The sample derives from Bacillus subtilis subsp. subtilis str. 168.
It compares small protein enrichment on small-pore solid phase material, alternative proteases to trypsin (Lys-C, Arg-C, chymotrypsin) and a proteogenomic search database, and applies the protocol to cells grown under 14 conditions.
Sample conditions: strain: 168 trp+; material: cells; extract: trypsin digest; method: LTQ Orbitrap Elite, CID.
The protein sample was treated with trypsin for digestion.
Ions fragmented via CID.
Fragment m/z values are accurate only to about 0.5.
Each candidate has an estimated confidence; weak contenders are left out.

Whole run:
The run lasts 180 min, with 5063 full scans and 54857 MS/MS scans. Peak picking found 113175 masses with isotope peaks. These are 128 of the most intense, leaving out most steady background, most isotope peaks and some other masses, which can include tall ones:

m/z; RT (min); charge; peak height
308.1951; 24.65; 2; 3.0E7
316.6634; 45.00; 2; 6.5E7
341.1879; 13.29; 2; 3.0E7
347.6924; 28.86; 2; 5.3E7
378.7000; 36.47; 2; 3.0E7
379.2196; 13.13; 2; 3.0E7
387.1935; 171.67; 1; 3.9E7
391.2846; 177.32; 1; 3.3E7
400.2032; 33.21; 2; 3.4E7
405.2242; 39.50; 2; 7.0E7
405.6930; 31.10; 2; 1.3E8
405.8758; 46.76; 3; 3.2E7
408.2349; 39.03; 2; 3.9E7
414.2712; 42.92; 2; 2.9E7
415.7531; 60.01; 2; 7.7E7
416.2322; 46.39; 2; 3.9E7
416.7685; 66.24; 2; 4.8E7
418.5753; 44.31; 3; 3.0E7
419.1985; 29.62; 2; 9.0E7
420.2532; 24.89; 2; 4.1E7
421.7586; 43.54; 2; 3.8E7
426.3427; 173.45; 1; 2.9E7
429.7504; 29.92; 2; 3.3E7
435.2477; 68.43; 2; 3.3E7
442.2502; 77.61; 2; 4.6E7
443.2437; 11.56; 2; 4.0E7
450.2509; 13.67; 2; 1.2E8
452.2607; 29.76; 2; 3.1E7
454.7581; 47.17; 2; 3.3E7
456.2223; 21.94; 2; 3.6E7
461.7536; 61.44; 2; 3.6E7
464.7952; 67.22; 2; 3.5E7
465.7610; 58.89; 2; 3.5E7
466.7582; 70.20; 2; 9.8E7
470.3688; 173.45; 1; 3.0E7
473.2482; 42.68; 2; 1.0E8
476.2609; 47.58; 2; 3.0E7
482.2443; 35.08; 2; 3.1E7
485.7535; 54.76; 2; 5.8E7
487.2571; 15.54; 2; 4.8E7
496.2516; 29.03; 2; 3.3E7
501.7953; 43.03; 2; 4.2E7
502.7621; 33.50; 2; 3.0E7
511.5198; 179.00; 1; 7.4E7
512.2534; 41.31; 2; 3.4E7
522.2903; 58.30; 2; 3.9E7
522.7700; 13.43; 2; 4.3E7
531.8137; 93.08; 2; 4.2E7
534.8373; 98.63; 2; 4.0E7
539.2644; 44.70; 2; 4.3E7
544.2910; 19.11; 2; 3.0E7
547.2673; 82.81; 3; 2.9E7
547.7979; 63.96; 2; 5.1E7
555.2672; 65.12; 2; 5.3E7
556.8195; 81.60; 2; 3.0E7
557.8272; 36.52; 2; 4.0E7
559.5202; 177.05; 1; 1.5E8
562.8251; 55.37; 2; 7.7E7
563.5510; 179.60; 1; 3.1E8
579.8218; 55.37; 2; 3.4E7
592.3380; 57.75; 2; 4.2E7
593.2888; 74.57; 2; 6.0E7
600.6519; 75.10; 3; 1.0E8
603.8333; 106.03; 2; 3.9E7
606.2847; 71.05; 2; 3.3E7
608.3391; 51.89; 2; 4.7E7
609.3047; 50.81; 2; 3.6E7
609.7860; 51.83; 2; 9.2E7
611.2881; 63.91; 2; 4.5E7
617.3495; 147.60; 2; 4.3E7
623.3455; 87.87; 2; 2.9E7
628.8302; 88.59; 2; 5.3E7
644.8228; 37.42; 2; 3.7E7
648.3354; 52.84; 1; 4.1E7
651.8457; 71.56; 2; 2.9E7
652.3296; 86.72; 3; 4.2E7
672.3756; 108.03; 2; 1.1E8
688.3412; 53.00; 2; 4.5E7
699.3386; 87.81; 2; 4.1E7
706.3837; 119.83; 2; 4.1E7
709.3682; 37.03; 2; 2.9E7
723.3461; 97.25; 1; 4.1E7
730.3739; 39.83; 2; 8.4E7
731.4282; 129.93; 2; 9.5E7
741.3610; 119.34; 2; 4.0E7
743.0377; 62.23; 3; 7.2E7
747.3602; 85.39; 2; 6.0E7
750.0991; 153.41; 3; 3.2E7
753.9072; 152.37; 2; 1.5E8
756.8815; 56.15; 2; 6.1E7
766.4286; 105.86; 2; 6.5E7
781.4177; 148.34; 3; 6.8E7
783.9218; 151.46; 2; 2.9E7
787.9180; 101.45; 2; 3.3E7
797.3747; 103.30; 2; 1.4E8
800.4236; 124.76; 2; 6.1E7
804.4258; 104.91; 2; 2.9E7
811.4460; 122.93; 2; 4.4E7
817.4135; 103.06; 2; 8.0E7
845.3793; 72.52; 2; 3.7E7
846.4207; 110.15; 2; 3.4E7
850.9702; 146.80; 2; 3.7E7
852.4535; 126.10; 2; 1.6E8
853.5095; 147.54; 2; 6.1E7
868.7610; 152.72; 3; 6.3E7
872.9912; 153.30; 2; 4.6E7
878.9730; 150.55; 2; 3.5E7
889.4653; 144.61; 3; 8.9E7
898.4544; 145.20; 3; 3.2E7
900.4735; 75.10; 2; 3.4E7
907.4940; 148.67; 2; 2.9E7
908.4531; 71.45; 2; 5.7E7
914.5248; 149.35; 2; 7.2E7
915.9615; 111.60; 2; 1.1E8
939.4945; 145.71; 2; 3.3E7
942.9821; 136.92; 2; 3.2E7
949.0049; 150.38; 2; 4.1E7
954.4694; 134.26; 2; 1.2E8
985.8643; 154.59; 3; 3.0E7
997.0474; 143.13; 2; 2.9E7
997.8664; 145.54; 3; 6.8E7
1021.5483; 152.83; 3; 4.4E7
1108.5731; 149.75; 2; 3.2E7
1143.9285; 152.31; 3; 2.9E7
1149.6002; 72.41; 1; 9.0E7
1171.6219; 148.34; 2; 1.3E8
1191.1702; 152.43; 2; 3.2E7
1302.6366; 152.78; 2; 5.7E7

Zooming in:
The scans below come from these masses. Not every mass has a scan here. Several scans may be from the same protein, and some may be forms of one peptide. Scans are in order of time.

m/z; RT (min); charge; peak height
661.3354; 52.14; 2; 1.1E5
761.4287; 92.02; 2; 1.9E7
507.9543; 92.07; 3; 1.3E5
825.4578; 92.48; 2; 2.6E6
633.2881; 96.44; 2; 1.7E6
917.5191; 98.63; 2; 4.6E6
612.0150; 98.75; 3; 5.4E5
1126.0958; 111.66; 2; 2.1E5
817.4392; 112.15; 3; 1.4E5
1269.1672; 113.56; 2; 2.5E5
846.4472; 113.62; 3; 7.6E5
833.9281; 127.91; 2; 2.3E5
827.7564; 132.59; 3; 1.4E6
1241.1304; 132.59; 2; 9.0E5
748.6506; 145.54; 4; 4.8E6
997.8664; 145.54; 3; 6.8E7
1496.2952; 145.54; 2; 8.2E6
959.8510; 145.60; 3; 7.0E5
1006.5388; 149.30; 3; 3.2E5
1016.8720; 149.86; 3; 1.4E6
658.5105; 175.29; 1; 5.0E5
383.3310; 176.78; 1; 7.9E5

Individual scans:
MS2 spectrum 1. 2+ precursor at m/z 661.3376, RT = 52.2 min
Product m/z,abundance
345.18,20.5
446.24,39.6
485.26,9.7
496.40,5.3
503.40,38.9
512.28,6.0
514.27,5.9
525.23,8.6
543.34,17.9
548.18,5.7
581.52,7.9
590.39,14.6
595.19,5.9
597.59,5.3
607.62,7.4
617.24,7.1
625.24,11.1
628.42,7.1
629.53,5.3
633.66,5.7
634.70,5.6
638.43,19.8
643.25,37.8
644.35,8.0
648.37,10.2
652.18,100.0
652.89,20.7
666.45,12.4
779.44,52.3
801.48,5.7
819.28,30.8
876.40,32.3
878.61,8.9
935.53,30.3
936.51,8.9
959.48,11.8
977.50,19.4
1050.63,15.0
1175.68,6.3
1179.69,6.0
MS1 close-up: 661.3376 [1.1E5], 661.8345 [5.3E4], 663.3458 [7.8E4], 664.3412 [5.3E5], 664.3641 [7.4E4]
Peak identities: 345.18 -> y3; 446.24 -> y4; 485.26 -> y5-H2O; 503.40 -> y5; 525.23 -> b6-H2O; 543.34 -> b6; 581.52 -> y11-H2O²⁺; 590.39 -> y11²⁺; 628.42 -> a7; 638.43 -> b7-H2O; 648.37 -> y6-H2O; 652.18 -> p-H2O²⁺; 666.45 -> y6; 779.44 -> y7; 801.48 -> b8-H2O; 819.28 -> b8; 876.40 -> b9; 878.61 -> y8; 935.53 -> y9; 936.51 -> y9 13C; 959.48 -> b10-H2O; 977.50 -> b10; 1050.63 -> y10; 1175.68 -> b12; 1179.69 -> y11
Top candidate: AAEN(deam)GVLYGTPTK (confidence 0.98)
Source protein: Glutamate-1-semialdehyde 2,1-aminomutase 2 (gsaB, P71084)

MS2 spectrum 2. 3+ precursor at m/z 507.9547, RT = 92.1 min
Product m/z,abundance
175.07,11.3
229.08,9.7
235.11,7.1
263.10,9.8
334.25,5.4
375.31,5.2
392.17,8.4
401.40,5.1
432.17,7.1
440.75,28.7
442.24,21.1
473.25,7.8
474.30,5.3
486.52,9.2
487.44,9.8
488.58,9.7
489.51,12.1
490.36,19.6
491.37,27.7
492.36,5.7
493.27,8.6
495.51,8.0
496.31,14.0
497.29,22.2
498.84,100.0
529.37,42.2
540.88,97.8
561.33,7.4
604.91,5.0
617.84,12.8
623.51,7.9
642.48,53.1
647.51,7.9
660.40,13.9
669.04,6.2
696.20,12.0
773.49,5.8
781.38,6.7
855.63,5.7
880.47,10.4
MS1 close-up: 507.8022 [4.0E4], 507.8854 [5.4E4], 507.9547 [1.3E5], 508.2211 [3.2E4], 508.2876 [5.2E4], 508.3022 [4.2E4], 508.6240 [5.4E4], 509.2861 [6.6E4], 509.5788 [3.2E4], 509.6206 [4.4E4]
Peak identities: 175.07 -> y1; 334.25 -> b6²⁺; 401.40 -> y3; 440.75 -> b8²⁺; 442.24 -> b4; 497.29 -> b9²⁺; 529.37 -> y4; 540.88 -> y9²⁺; 561.33 -> b10²⁺; 604.91 -> y10²⁺; 617.84 -> b11²⁺; 642.48 -> y5; 669.04 -> y11²⁺; 781.38 -> b7; 855.63 -> y7; 880.47 -> b8
Top candidate: ANQQPQNVLQLLR (confidence 0.99)
Source protein: Flagellin (hag, P02968) (or a close relative)

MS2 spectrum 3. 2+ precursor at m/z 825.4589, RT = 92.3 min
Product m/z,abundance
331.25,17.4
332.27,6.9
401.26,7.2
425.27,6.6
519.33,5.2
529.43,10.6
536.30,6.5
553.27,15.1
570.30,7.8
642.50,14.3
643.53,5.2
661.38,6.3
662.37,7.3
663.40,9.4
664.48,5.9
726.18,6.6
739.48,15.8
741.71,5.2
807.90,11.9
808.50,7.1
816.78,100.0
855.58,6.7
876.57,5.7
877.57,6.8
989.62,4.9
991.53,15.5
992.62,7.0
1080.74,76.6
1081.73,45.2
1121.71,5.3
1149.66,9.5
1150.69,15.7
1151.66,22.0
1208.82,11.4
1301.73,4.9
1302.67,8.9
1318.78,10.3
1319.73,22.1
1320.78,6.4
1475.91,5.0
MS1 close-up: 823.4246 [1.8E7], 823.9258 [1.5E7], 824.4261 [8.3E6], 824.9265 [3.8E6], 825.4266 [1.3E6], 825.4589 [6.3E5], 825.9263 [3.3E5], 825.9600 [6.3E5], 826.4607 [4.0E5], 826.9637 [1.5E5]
Compared with scan 2, this peptide measures about 128.06 Da heavier. Shared peaks include scan 2's y3, y4, y5 and y7. Shifted by that mass: that scan's b4 to 570.30 (b5 here).
Peak identities: 401.26 -> y3; 425.27 -> b4-NH3; 529.43 -> y4; 553.27 -> b5-NH3; 570.30 -> b5; 642.50 -> y5; 643.53 -> y5 13C; 726.18 -> y12²⁺; 741.71 -> y6; 816.78 -> p-H2O²⁺; 855.58 -> y7; 991.53 -> b9-NH3; 992.62 -> b9-NH3 13C; 1080.74 -> y9; 1081.73 -> y9 13C; 1121.71 -> b10; 1208.82 -> y10; 1319.73 -> y11-NH3; 1320.78 -> y11-NH3 13C; 1475.91 -> b13
Top candidate: QANQQPQNVLQLLR (confidence 0.99)
Source protein: Flagellin (hag, P02968) (or a close relative)

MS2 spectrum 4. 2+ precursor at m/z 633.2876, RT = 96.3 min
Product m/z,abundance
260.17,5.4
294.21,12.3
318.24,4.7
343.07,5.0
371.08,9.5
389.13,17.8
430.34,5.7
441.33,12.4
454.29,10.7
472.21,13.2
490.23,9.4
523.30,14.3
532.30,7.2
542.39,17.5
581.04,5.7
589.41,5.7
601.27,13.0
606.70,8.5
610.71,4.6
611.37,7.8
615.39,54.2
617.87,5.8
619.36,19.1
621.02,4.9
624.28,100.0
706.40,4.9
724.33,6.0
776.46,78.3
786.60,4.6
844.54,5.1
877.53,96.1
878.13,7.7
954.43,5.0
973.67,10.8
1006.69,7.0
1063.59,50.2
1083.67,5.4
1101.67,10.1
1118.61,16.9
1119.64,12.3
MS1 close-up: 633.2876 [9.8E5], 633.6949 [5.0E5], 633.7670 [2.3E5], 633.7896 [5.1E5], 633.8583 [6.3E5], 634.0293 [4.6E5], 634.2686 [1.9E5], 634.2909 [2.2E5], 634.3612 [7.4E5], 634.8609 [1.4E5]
Peak identities: 260.17 -> b3; 294.21 -> y2; 371.08 -> b4-H2O; 389.13 -> b4; 430.34 -> y7-H2O²⁺; 441.33 -> y3; 472.21 -> b5-H2O; 490.23 -> b5; 523.30 -> y9-H2O²⁺; 532.30 -> y9²⁺; 542.39 -> y4; 611.37 -> y5-H2O; 619.36 -> b6-H2O; 624.28 -> p-H2O²⁺; 706.40 -> b7-H2O; 724.33 -> b7; 776.46 -> y6; 877.53 -> y7; 954.43 -> b9-H2O; 1006.69 -> y8; 1063.59 -> y9
Top candidate: SDGETFSTFFK (confidence 0.99)
Source protein: Glutamate-1-semialdehyde 2,1-aminomutase 2 (gsaB, P71084)

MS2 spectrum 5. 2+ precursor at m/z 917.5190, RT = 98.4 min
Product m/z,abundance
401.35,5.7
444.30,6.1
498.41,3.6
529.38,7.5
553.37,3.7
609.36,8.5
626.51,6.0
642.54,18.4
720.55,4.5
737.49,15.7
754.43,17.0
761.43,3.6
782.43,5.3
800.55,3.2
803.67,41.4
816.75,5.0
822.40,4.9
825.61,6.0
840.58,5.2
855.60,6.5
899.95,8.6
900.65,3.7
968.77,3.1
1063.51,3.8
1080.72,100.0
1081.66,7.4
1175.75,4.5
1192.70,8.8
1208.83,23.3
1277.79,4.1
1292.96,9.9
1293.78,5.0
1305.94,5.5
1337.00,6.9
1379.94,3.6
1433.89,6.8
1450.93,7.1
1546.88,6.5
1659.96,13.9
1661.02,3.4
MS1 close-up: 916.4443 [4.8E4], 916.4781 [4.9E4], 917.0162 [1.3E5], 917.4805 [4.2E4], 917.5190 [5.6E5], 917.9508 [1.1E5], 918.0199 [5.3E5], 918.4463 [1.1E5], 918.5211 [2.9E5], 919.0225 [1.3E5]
Against scan 3, the neutral mass is about 184.12 Da heavier. Recurring here: that scan's y3, y4, y5, y7, y9 and y10. Moved by the same mass: scan 3's b5 to 754.43 (b7 here), b10 to 1305.94 (b12 here), b13 to 1659.96 (b15 here).
Peak identities: 401.35 -> y3; 498.41 -> b5; 529.38 -> y4; 609.36 -> b6-NH3; 626.51 -> b6; 642.54 -> y5; 737.49 -> b7-NH3; 754.43 -> b7; 761.43 -> y13²⁺; 825.61 -> y14²⁺; 855.60 -> y7; 1080.72 -> y9; 1081.66 -> y9 13C; 1175.75 -> b11-NH3; 1192.70 -> b11; 1208.83 -> y10; 1277.79 -> a12; 1305.94 -> b12; 1337.00 -> y11; 1450.93 -> y12; 1546.88 -> b14; 1659.96 -> b15; 1661.02 -> b15 13C
Top candidate: LAQANQQPQNVLQLLR (confidence 0.99)
Source protein: Flagellin (hag, P02968) (or a close relative)

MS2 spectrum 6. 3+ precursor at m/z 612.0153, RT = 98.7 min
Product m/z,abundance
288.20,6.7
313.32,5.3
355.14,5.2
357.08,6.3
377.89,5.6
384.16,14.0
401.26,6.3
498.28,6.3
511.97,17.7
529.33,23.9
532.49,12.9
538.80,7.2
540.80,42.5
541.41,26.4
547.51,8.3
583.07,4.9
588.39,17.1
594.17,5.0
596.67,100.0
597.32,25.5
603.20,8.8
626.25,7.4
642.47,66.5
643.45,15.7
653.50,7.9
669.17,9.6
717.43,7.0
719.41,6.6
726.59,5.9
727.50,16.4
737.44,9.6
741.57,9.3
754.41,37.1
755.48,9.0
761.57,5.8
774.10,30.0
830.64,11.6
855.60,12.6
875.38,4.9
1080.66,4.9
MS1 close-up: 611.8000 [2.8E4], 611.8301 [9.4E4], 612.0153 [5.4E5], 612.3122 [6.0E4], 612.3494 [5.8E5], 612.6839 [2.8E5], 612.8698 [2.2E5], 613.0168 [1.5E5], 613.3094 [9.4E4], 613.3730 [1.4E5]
The same neutral mass as scan 5, at another charge and at about the same time. The peaks in common include that scan's b6, b7, y3, y4, y5, y7, y9 and y13²⁺.
Peak identities: 288.20 -> y2; 313.32 -> b3; 384.16 -> b4; 401.26 -> y3; 498.28 -> b5; 529.33 -> y4; 540.80 -> y9²⁺; 547.51 -> b10²⁺; 596.67 -> b11²⁺; 626.25 -> b6; 642.47 -> y5; 643.45 -> y5 13C; 653.50 -> b12²⁺; 669.17 -> y11²⁺; 737.44 -> b7-NH3; 741.57 -> y6; 754.41 -> b7; 755.48 -> b7 13C; 761.57 -> y13²⁺; 774.10 -> b14²⁺; 830.64 -> b15²⁺; 855.60 -> y7; 1080.66 -> y9
Top candidate: LAQANQQPQNVLQLLR (confidence 0.99)
Source protein: Flagellin (hag, P02968) (or a close relative)

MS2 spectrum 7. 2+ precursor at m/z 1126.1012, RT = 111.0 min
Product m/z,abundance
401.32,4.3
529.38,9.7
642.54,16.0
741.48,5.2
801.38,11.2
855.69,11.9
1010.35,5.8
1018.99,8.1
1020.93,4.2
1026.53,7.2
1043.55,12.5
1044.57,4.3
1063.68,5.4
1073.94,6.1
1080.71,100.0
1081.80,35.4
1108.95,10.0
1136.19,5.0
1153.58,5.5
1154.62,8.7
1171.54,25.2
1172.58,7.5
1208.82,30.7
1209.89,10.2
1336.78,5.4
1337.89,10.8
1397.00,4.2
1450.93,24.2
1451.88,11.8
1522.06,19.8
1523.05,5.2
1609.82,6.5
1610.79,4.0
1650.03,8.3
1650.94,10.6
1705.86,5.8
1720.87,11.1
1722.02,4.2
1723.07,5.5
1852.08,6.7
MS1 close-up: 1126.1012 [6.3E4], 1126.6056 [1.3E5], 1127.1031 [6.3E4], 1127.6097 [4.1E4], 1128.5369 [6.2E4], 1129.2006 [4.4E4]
Compared with scan 6, the neutral mass is about 417.16 Da heavier. Shared peaks include that scan's y4, y5, y6, y7 and y9. Shifted by that mass: that scan's b4 to 801.38 (b8 here), b6 to 1043.55 (b10 here), b7 to 1171.54 (b11 here).
Peak identities: 529.38 -> y4; 642.54 -> y5; 741.48 -> y6; 801.38 -> b8; 855.69 -> y7; 1018.99 -> y18²⁺; 1026.53 -> b10-NH3; 1043.55 -> b10; 1044.57 -> b10 13C; 1063.68 -> y9-NH3; 1080.71 -> y9; 1081.80 -> y9 13C; 1153.58 -> b11-H2O; 1154.62 -> b11-NH3; 1171.54 -> b11; 1172.58 -> b11 13C; 1208.82 -> y10; 1209.89 -> y10 13C; 1336.78 -> y11; 1450.93 -> y12; 1451.88 -> y12 13C; 1522.06 -> y13; 1523.05 -> y13 13C; 1609.82 -> b15; 1610.79 -> b15 13C; 1650.03 -> y14; 1650.94 -> y14 13C; 1705.86 -> b16-NH3; 1720.87 -> y15; 1722.02 -> y15 13C; 1723.07 -> b16
Top candidate: SQAMLAQANQQPQNVLQLLR (confidence 0.99)
Source protein: Flagellin (hag, P02968) (or a close relative)

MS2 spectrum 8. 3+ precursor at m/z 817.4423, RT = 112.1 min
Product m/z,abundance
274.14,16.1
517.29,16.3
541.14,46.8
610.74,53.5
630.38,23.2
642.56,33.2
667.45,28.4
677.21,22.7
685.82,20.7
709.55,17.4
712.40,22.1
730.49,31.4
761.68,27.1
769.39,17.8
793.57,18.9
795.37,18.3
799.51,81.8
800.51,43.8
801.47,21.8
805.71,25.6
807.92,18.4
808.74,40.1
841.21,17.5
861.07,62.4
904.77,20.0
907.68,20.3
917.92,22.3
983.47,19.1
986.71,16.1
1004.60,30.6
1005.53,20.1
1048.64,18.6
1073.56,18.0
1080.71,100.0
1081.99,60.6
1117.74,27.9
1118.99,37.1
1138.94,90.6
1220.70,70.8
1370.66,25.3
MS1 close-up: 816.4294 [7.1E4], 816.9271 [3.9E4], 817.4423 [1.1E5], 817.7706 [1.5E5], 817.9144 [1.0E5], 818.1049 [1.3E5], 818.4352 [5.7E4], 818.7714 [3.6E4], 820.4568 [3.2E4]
Against scan 7, the neutral mass is about 199.12 Da heavier. The peaks in common include scan 7's y5 and y9. Moved by the same mass: scan 7's b11 to 1370.66 (b13 here).
Peak identities: 541.14 -> y9²⁺; 642.56 -> y5; 677.21 -> b13-H2O²⁺; 685.82 -> b13²⁺; 712.40 -> b7-H2O; 730.49 -> b7; 761.68 -> y13²⁺; 861.07 -> y15²⁺; 917.92 -> y16²⁺; 1080.71 -> y9; 1081.99 -> b20²⁺; 1138.94 -> b21²⁺; 1370.66 -> b13
Top candidate: QASQAMLAQANQQPQNVLQLLR (confidence 0.90)
Source protein: Flagellin (hag, P02968) (or a close relative)

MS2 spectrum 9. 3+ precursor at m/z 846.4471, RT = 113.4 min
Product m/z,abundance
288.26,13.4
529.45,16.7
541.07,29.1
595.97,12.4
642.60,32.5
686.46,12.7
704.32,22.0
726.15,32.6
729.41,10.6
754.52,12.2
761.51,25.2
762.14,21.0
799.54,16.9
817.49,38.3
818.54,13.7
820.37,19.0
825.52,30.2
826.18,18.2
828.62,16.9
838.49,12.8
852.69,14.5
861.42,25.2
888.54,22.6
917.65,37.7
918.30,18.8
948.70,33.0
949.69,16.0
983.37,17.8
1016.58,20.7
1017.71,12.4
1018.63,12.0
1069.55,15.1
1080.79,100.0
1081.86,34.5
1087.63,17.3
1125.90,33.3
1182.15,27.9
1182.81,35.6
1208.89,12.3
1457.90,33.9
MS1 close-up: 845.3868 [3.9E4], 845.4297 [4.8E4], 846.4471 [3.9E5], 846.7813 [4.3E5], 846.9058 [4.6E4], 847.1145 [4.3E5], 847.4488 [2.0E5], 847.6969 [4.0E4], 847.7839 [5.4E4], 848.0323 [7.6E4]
Against scan 8, this peptide measures about 87.01 Da heavier. Recurring here: that scan's y5, y9, y9²⁺, y13²⁺, y15²⁺ and y16²⁺. Moved by the same mass, divided by the ion's charge: that scan's b7 to 817.49 (b8 here), b13 to 1457.90 (b14 here), b13²⁺ to 729.41 (b14²⁺ here), b20²⁺ to 1125.90 (b21²⁺ here), b21²⁺ to 1182.15 (b22²⁺ here).
Peak identities: 288.26 -> y2; 529.45 -> y4; 541.07 -> y9²⁺; 642.60 -> y5; 686.46 -> b7-H2O; 704.32 -> b7; 726.15 -> y12²⁺; 729.41 -> b14²⁺; 761.51 -> y13²⁺; 799.54 -> b8-H2O; 817.49 -> b8; 818.54 -> b8 13C; 825.52 -> y14²⁺; 861.42 -> y15²⁺; 888.54 -> b9; 917.65 -> y16²⁺; 948.70 -> b18²⁺; 983.37 -> y17²⁺; 1016.58 -> b10; 1017.71 -> b10 13C; 1080.79 -> y9; 1081.86 -> y9 13C; 1087.63 -> b11; 1125.90 -> b21²⁺; 1182.15 -> b22²⁺; 1208.89 -> y10; 1457.90 -> b14
Top candidate: SQASQAMLAQANQQPQNVLQLLR (confidence 0.99)
Source protein: Flagellin (hag, P02968) (or a close relative)

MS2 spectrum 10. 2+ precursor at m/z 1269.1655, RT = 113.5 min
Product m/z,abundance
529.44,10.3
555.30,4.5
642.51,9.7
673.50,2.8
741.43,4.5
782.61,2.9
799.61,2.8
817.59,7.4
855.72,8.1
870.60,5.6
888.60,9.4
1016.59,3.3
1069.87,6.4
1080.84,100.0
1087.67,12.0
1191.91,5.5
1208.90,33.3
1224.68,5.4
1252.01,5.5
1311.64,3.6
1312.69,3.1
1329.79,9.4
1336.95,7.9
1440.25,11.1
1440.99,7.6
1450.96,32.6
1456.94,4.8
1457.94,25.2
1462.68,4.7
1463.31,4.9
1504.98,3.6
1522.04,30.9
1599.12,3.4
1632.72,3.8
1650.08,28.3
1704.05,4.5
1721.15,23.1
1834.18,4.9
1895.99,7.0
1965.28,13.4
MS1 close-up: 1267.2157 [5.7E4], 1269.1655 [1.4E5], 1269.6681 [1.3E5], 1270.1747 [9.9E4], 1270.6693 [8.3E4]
Same neutral mass as scan 9, in a different charge state and at about the same time. Recurring here: that scan's b9, b10, b11, b14, y4, y5, y9 and y10.
Peak identities: 529.44 -> y4; 555.30 -> b6-H2O; 642.51 -> y5; 799.61 -> b8-H2O; 817.59 -> b8; 855.72 -> y7; 870.60 -> b9-H2O; 888.60 -> b9; 1016.59 -> b10; 1080.84 -> y9; 1087.67 -> b11; 1191.91 -> y10-NH3; 1208.90 -> y10; 1311.64 -> b13-H2O; 1329.79 -> b13; 1336.95 -> y11; 1450.96 -> y12; 1457.94 -> b14; 1504.98 -> y13-NH3; 1522.04 -> y13; 1650.08 -> y14; 1704.05 -> y15-NH3; 1721.15 -> y15; 1834.18 -> y16; 1895.99 -> b18; 1965.28 -> y17
Top candidate: SQASQAMLAQANQQPQNVLQLLR (confidence 0.99)
Source protein: Flagellin (hag, P02968) (or a close relative)

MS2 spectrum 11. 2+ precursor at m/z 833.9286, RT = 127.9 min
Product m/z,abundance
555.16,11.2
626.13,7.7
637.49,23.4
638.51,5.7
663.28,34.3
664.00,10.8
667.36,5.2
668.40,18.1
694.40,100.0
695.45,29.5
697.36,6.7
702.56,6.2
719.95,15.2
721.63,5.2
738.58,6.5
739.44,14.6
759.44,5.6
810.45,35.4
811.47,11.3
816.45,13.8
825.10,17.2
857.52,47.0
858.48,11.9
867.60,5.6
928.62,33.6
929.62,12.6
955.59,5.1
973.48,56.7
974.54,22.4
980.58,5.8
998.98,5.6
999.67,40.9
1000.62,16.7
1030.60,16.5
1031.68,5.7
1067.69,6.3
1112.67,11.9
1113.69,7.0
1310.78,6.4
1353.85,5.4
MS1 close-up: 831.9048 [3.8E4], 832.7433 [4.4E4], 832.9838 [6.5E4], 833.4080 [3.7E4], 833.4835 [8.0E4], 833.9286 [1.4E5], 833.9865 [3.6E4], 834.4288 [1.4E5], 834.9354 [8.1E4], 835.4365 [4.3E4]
Peak identities: 555.16 -> b4; 637.49 -> y6; 668.40 -> b5; 694.40 -> y7; 695.45 -> y7 13C; 739.44 -> b6; 810.45 -> b7; 811.47 -> b7 13C; 825.10 -> p-H2O²⁺; 857.52 -> y8; 858.48 -> y8 13C; 928.62 -> y9; 929.62 -> y9 13C; 955.59 -> b8-H2O; 973.48 -> b8; 974.54 -> b8 13C; 999.67 -> y10; 1000.62 -> y10 13C; 1030.60 -> b9; 1031.68 -> b9 13C; 1112.67 -> y11; 1113.69 -> y11 13C; 1353.85 -> b12
Top candidate: YIDYLAAYGPIITGH (confidence 0.99)
Source protein: Glutamate-1-semialdehyde 2,1-aminomutase 2 (gsaB, P71084)

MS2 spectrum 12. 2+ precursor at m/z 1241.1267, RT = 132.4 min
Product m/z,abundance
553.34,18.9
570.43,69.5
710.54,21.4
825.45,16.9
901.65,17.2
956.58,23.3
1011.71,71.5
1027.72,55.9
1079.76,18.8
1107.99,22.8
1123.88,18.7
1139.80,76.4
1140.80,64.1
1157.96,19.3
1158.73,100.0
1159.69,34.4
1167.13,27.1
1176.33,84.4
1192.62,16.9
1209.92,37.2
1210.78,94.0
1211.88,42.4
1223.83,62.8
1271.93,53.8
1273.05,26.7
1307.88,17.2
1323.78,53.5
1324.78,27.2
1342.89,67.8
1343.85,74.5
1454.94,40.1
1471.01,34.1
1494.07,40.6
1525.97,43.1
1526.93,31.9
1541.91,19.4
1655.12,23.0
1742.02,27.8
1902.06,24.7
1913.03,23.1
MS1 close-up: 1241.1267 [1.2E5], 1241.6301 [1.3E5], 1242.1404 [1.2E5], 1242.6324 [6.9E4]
Peak identities: 570.43 -> y5; 956.58 -> b9; 1011.71 -> y9; 1027.72 -> b10; 1139.80 -> y10; 1140.80 -> y10 13C; 1158.73 -> b11; 1159.69 -> b11 13C; 1210.78 -> y11; 1211.88 -> y11 13C; 1271.93 -> b12; 1273.05 -> b12 13C; 1323.78 -> y12; 1324.78 -> y12 13C; 1342.89 -> b13; 1454.94 -> y13; 1471.01 -> b14; 1525.97 -> y14; 1526.93 -> y14 13C; 1541.91 -> b15
Top candidate: NNILSQASQAMLAQANQQPQNVL (confidence 0.90)
Source protein: Flagellin (hag, P02968)

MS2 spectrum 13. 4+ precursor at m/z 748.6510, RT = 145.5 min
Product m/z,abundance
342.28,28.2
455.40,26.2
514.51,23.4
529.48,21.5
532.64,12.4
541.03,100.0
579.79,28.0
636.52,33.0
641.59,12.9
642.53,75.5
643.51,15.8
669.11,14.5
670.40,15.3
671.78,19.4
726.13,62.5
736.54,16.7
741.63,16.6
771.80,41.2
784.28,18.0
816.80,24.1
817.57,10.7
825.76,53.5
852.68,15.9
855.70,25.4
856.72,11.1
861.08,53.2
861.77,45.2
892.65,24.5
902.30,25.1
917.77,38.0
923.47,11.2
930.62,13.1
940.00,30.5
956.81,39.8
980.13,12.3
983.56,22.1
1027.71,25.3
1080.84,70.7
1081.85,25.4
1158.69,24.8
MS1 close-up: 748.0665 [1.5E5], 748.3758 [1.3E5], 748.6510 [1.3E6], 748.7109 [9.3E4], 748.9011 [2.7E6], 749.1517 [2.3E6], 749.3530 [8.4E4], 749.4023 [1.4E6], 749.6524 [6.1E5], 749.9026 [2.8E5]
Against scan 9, this peptide measures about 454.26 Da heavier. The peaks in common include that scan's y4, y5, y9, y9²⁺, y12²⁺, y14²⁺, y15²⁺ and y16²⁺. Moved by the same mass, divided by the ion's charge: that scan's b7 to 1158.69 (b11 here), b14²⁺ to 956.81 (b18²⁺ here).
Peak identities: 342.28 -> b3; 455.40 -> b4; 514.51 -> b10²⁺ or a5; 529.48 -> y4; 541.03 -> y9²⁺; 636.52 -> b12²⁺; 642.53 -> y5; 643.51 -> y5 13C; 669.11 -> y11²⁺; 670.40 -> b6; 726.13 -> y12²⁺; 741.63 -> y6; 771.80 -> b15²⁺; 825.76 -> y14²⁺; 855.70 -> y7; 856.72 -> y7 13C; 861.08 -> y15²⁺; 892.65 -> b17²⁺; 917.77 -> y16²⁺; 956.81 -> b18²⁺; 1027.71 -> b10; 1080.84 -> y9; 1081.85 -> y9 13C; 1158.69 -> b11
Top candidate: NNILSQASQAMLAQANQQPQNVLQLLR (confidence 0.99)
Source protein: Flagellin (hag, P02968)

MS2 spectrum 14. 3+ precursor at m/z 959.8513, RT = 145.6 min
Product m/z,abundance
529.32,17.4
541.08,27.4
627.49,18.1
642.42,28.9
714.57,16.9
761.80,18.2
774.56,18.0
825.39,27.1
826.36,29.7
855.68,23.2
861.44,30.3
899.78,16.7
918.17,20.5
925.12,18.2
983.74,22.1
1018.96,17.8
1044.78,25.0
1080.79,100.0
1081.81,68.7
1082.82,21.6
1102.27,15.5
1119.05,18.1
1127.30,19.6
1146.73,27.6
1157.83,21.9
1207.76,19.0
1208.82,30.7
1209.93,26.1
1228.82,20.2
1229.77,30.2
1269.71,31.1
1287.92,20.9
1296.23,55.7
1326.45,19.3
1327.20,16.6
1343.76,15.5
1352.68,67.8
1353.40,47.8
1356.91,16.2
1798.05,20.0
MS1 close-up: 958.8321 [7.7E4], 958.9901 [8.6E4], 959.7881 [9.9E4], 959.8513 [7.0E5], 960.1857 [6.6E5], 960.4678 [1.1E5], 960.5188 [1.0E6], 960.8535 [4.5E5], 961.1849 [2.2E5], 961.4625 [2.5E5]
Relative to scan 13, this peptide measures about 114.04 Da lighter. The peaks in common include scan 13's y5, y7, y9, y9²⁺ and y15²⁺. Shifted by that mass, divided by the ion's charge: that scan's b11 to 1044.78 (b10 here), b18²⁺ to 899.78 (b17²⁺ here).
Peak identities: 541.08 -> y9²⁺; 627.49 -> b6; 642.42 -> y5; 714.57 -> b7 or b14²⁺; 761.80 -> y13²⁺; 825.39 -> y14²⁺ or b8-NH3; 855.68 -> y7; 861.44 -> y15²⁺; 899.78 -> b17²⁺; 983.74 -> y8; 1018.96 -> y18²⁺; 1044.78 -> b10; 1080.79 -> y9; 1081.81 -> y9 13C; 1119.05 -> b21²⁺; 1157.83 -> b11; 1208.82 -> y10; 1209.93 -> y10 13C; 1228.82 -> b12; 1352.68 -> b25²⁺; 1356.91 -> b13; 1798.05 -> b17
Top candidate: NILSQASQAMLAQANQQPQNVLQLLR (confidence 0.99)
Source protein: Flagellin (hag, P02968)

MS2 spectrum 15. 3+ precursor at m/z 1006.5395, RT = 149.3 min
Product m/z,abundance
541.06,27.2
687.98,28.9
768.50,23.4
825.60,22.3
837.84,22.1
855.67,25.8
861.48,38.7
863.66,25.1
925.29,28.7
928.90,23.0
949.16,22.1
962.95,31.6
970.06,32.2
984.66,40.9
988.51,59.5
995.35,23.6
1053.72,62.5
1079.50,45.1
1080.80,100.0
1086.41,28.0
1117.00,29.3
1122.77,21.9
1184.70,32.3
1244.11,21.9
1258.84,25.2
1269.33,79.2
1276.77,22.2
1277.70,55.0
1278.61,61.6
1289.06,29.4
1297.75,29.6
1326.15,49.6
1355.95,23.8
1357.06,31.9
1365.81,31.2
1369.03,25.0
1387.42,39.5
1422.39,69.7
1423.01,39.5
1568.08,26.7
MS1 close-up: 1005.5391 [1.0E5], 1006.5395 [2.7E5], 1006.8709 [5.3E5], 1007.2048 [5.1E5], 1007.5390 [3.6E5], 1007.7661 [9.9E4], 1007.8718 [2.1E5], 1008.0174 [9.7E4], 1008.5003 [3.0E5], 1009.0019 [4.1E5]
Peak identities: 541.06 -> y9²⁺; 825.60 -> y14²⁺; 855.67 -> y7; 1053.72 -> b10; 1080.80 -> y9; 1184.70 -> b11; 1269.33 -> y23²⁺; 1297.75 -> b12; 1326.15 -> y24²⁺; 1357.06 -> b25-H2O²⁺; 1365.81 -> b25²⁺; 1369.03 -> b13; 1422.39 -> b26²⁺; 1568.08 -> b15
Top candidate: (+26)-NNILSQASQAMLAQANQQPQNVLQLLR (confidence 0.35) or anything else (confidence 0.65)
Source protein: Flagellin (hag, P02968), if the peptide is right

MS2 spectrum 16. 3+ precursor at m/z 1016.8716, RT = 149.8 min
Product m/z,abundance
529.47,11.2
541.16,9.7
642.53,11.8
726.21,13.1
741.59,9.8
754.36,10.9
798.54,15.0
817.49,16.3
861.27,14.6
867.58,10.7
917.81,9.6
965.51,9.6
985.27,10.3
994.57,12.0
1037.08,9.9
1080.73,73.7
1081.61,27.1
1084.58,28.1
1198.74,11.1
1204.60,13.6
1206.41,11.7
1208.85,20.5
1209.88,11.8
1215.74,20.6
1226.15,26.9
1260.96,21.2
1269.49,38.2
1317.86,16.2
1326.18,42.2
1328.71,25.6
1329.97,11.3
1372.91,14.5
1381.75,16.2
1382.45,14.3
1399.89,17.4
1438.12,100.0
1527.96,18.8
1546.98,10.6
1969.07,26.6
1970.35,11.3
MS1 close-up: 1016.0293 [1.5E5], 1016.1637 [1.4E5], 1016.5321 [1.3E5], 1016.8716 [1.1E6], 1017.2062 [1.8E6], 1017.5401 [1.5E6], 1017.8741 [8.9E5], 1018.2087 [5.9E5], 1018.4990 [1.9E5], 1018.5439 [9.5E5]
Compared with scan 13, this peptide measures about 57.02 Da heavier. Shared peaks include scan 13's y4, y5, y6, y9, y9²⁺, y12²⁺, y15²⁺ and y16²⁺. Moved by the same mass, divided by the ion's charge: that scan's b10 to 1084.58, b11 to 1215.74, b18²⁺ to 985.27.
Peak identities: 529.47 -> y4; 541.16 -> y9²⁺; 642.53 -> y5; 726.21 -> y12²⁺; 741.59 -> y6; 798.54 -> b7; 861.27 -> y15²⁺; 867.58 -> b8-H2O; 917.81 -> y16²⁺; 985.27 -> b18²⁺; 1080.73 -> y9; 1081.61 -> y9 13C; 1084.58 -> b10; 1198.74 -> b11-NH3; 1208.85 -> y10; 1209.88 -> y10 13C; 1215.74 -> b11; 1226.15 -> y22²⁺; 1260.96 -> b23²⁺ or y23-NH3²⁺; 1269.49 -> y23²⁺; 1326.18 -> y24²⁺; 1328.71 -> b12; 1382.45 -> y25²⁺; 1399.89 -> b13; 1438.12 -> b26²⁺; 1527.96 -> b14; 1969.07 -> b18
Top candidate: (cam)-NNILSQASQAMLAQANQQPQNVLQLLR (confidence 0.70) or anything else (confidence 0.30)
Source protein: Flagellin (hag, P02968), if the peptide is right

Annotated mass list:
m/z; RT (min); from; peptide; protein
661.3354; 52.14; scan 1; AAEN(deam)GVLYGTPTK; gsaB
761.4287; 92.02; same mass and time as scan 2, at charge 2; ANQQPQNVLQLLR; hag (or a close relative)
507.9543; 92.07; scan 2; ANQQPQNVLQLLR; hag (or a close relative)
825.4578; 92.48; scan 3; QANQQPQNVLQLLR; hag (or a close relative)
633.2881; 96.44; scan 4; SDGETFSTFFK; gsaB
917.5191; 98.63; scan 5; LAQANQQPQNVLQLLR; hag (or a close relative)
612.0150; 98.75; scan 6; LAQANQQPQNVLQLLR; hag (or a close relative)
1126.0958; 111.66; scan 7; SQAMLAQANQQPQNVLQLLR; hag (or a close relative)
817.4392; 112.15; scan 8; QASQAMLAQANQQPQNVLQLLR; hag (or a close relative)
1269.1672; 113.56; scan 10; SQASQAMLAQANQQPQNVLQLLR; hag (or a close relative)
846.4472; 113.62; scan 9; SQASQAMLAQANQQPQNVLQLLR; hag (or a close relative)
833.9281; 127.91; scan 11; YIDYLAAYGPIITGH; gsaB
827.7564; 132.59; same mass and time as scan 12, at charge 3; NNILSQASQAMLAQANQQPQNVL; hag
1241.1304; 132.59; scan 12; NNILSQASQAMLAQANQQPQNVL; hag
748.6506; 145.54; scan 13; NNILSQASQAMLAQANQQPQNVLQLLR; hag
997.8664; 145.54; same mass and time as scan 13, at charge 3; NNILSQASQAMLAQANQQPQNVLQLLR; hag
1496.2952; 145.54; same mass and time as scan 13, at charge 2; NNILSQASQAMLAQANQQPQNVLQLLR; hag
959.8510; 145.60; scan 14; NILSQASQAMLAQANQQPQNVLQLLR; hag
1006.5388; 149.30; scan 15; (+26)-NNILSQASQAMLAQANQQPQNVLQLLR (only a guess); hag, if the peptide is right
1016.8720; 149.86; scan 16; (cam)-NNILSQASQAMLAQANQQPQNVLQLLR (uncertain); hag, if the peptide is right
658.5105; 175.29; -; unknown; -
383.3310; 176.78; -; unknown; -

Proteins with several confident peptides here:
- Scans 1, 4 and 11: 3 peptides of Glutamate-1-semialdehyde 2,1-aminomutase 2 (gsaB, P71084). These scans cover residues 54-68, 80-92 and 375-385 of its 429 residues.
- Scans 2, 3, 5, 6, 7, 8, 9, 10, 12, 13 and 14: 9 peptides of Flagellin (hag, P02968). These scans cover residues 278-304 of its 304 residues. 6 of the peptides could also come from a close relative. Scans 15 and 16 may belong here too.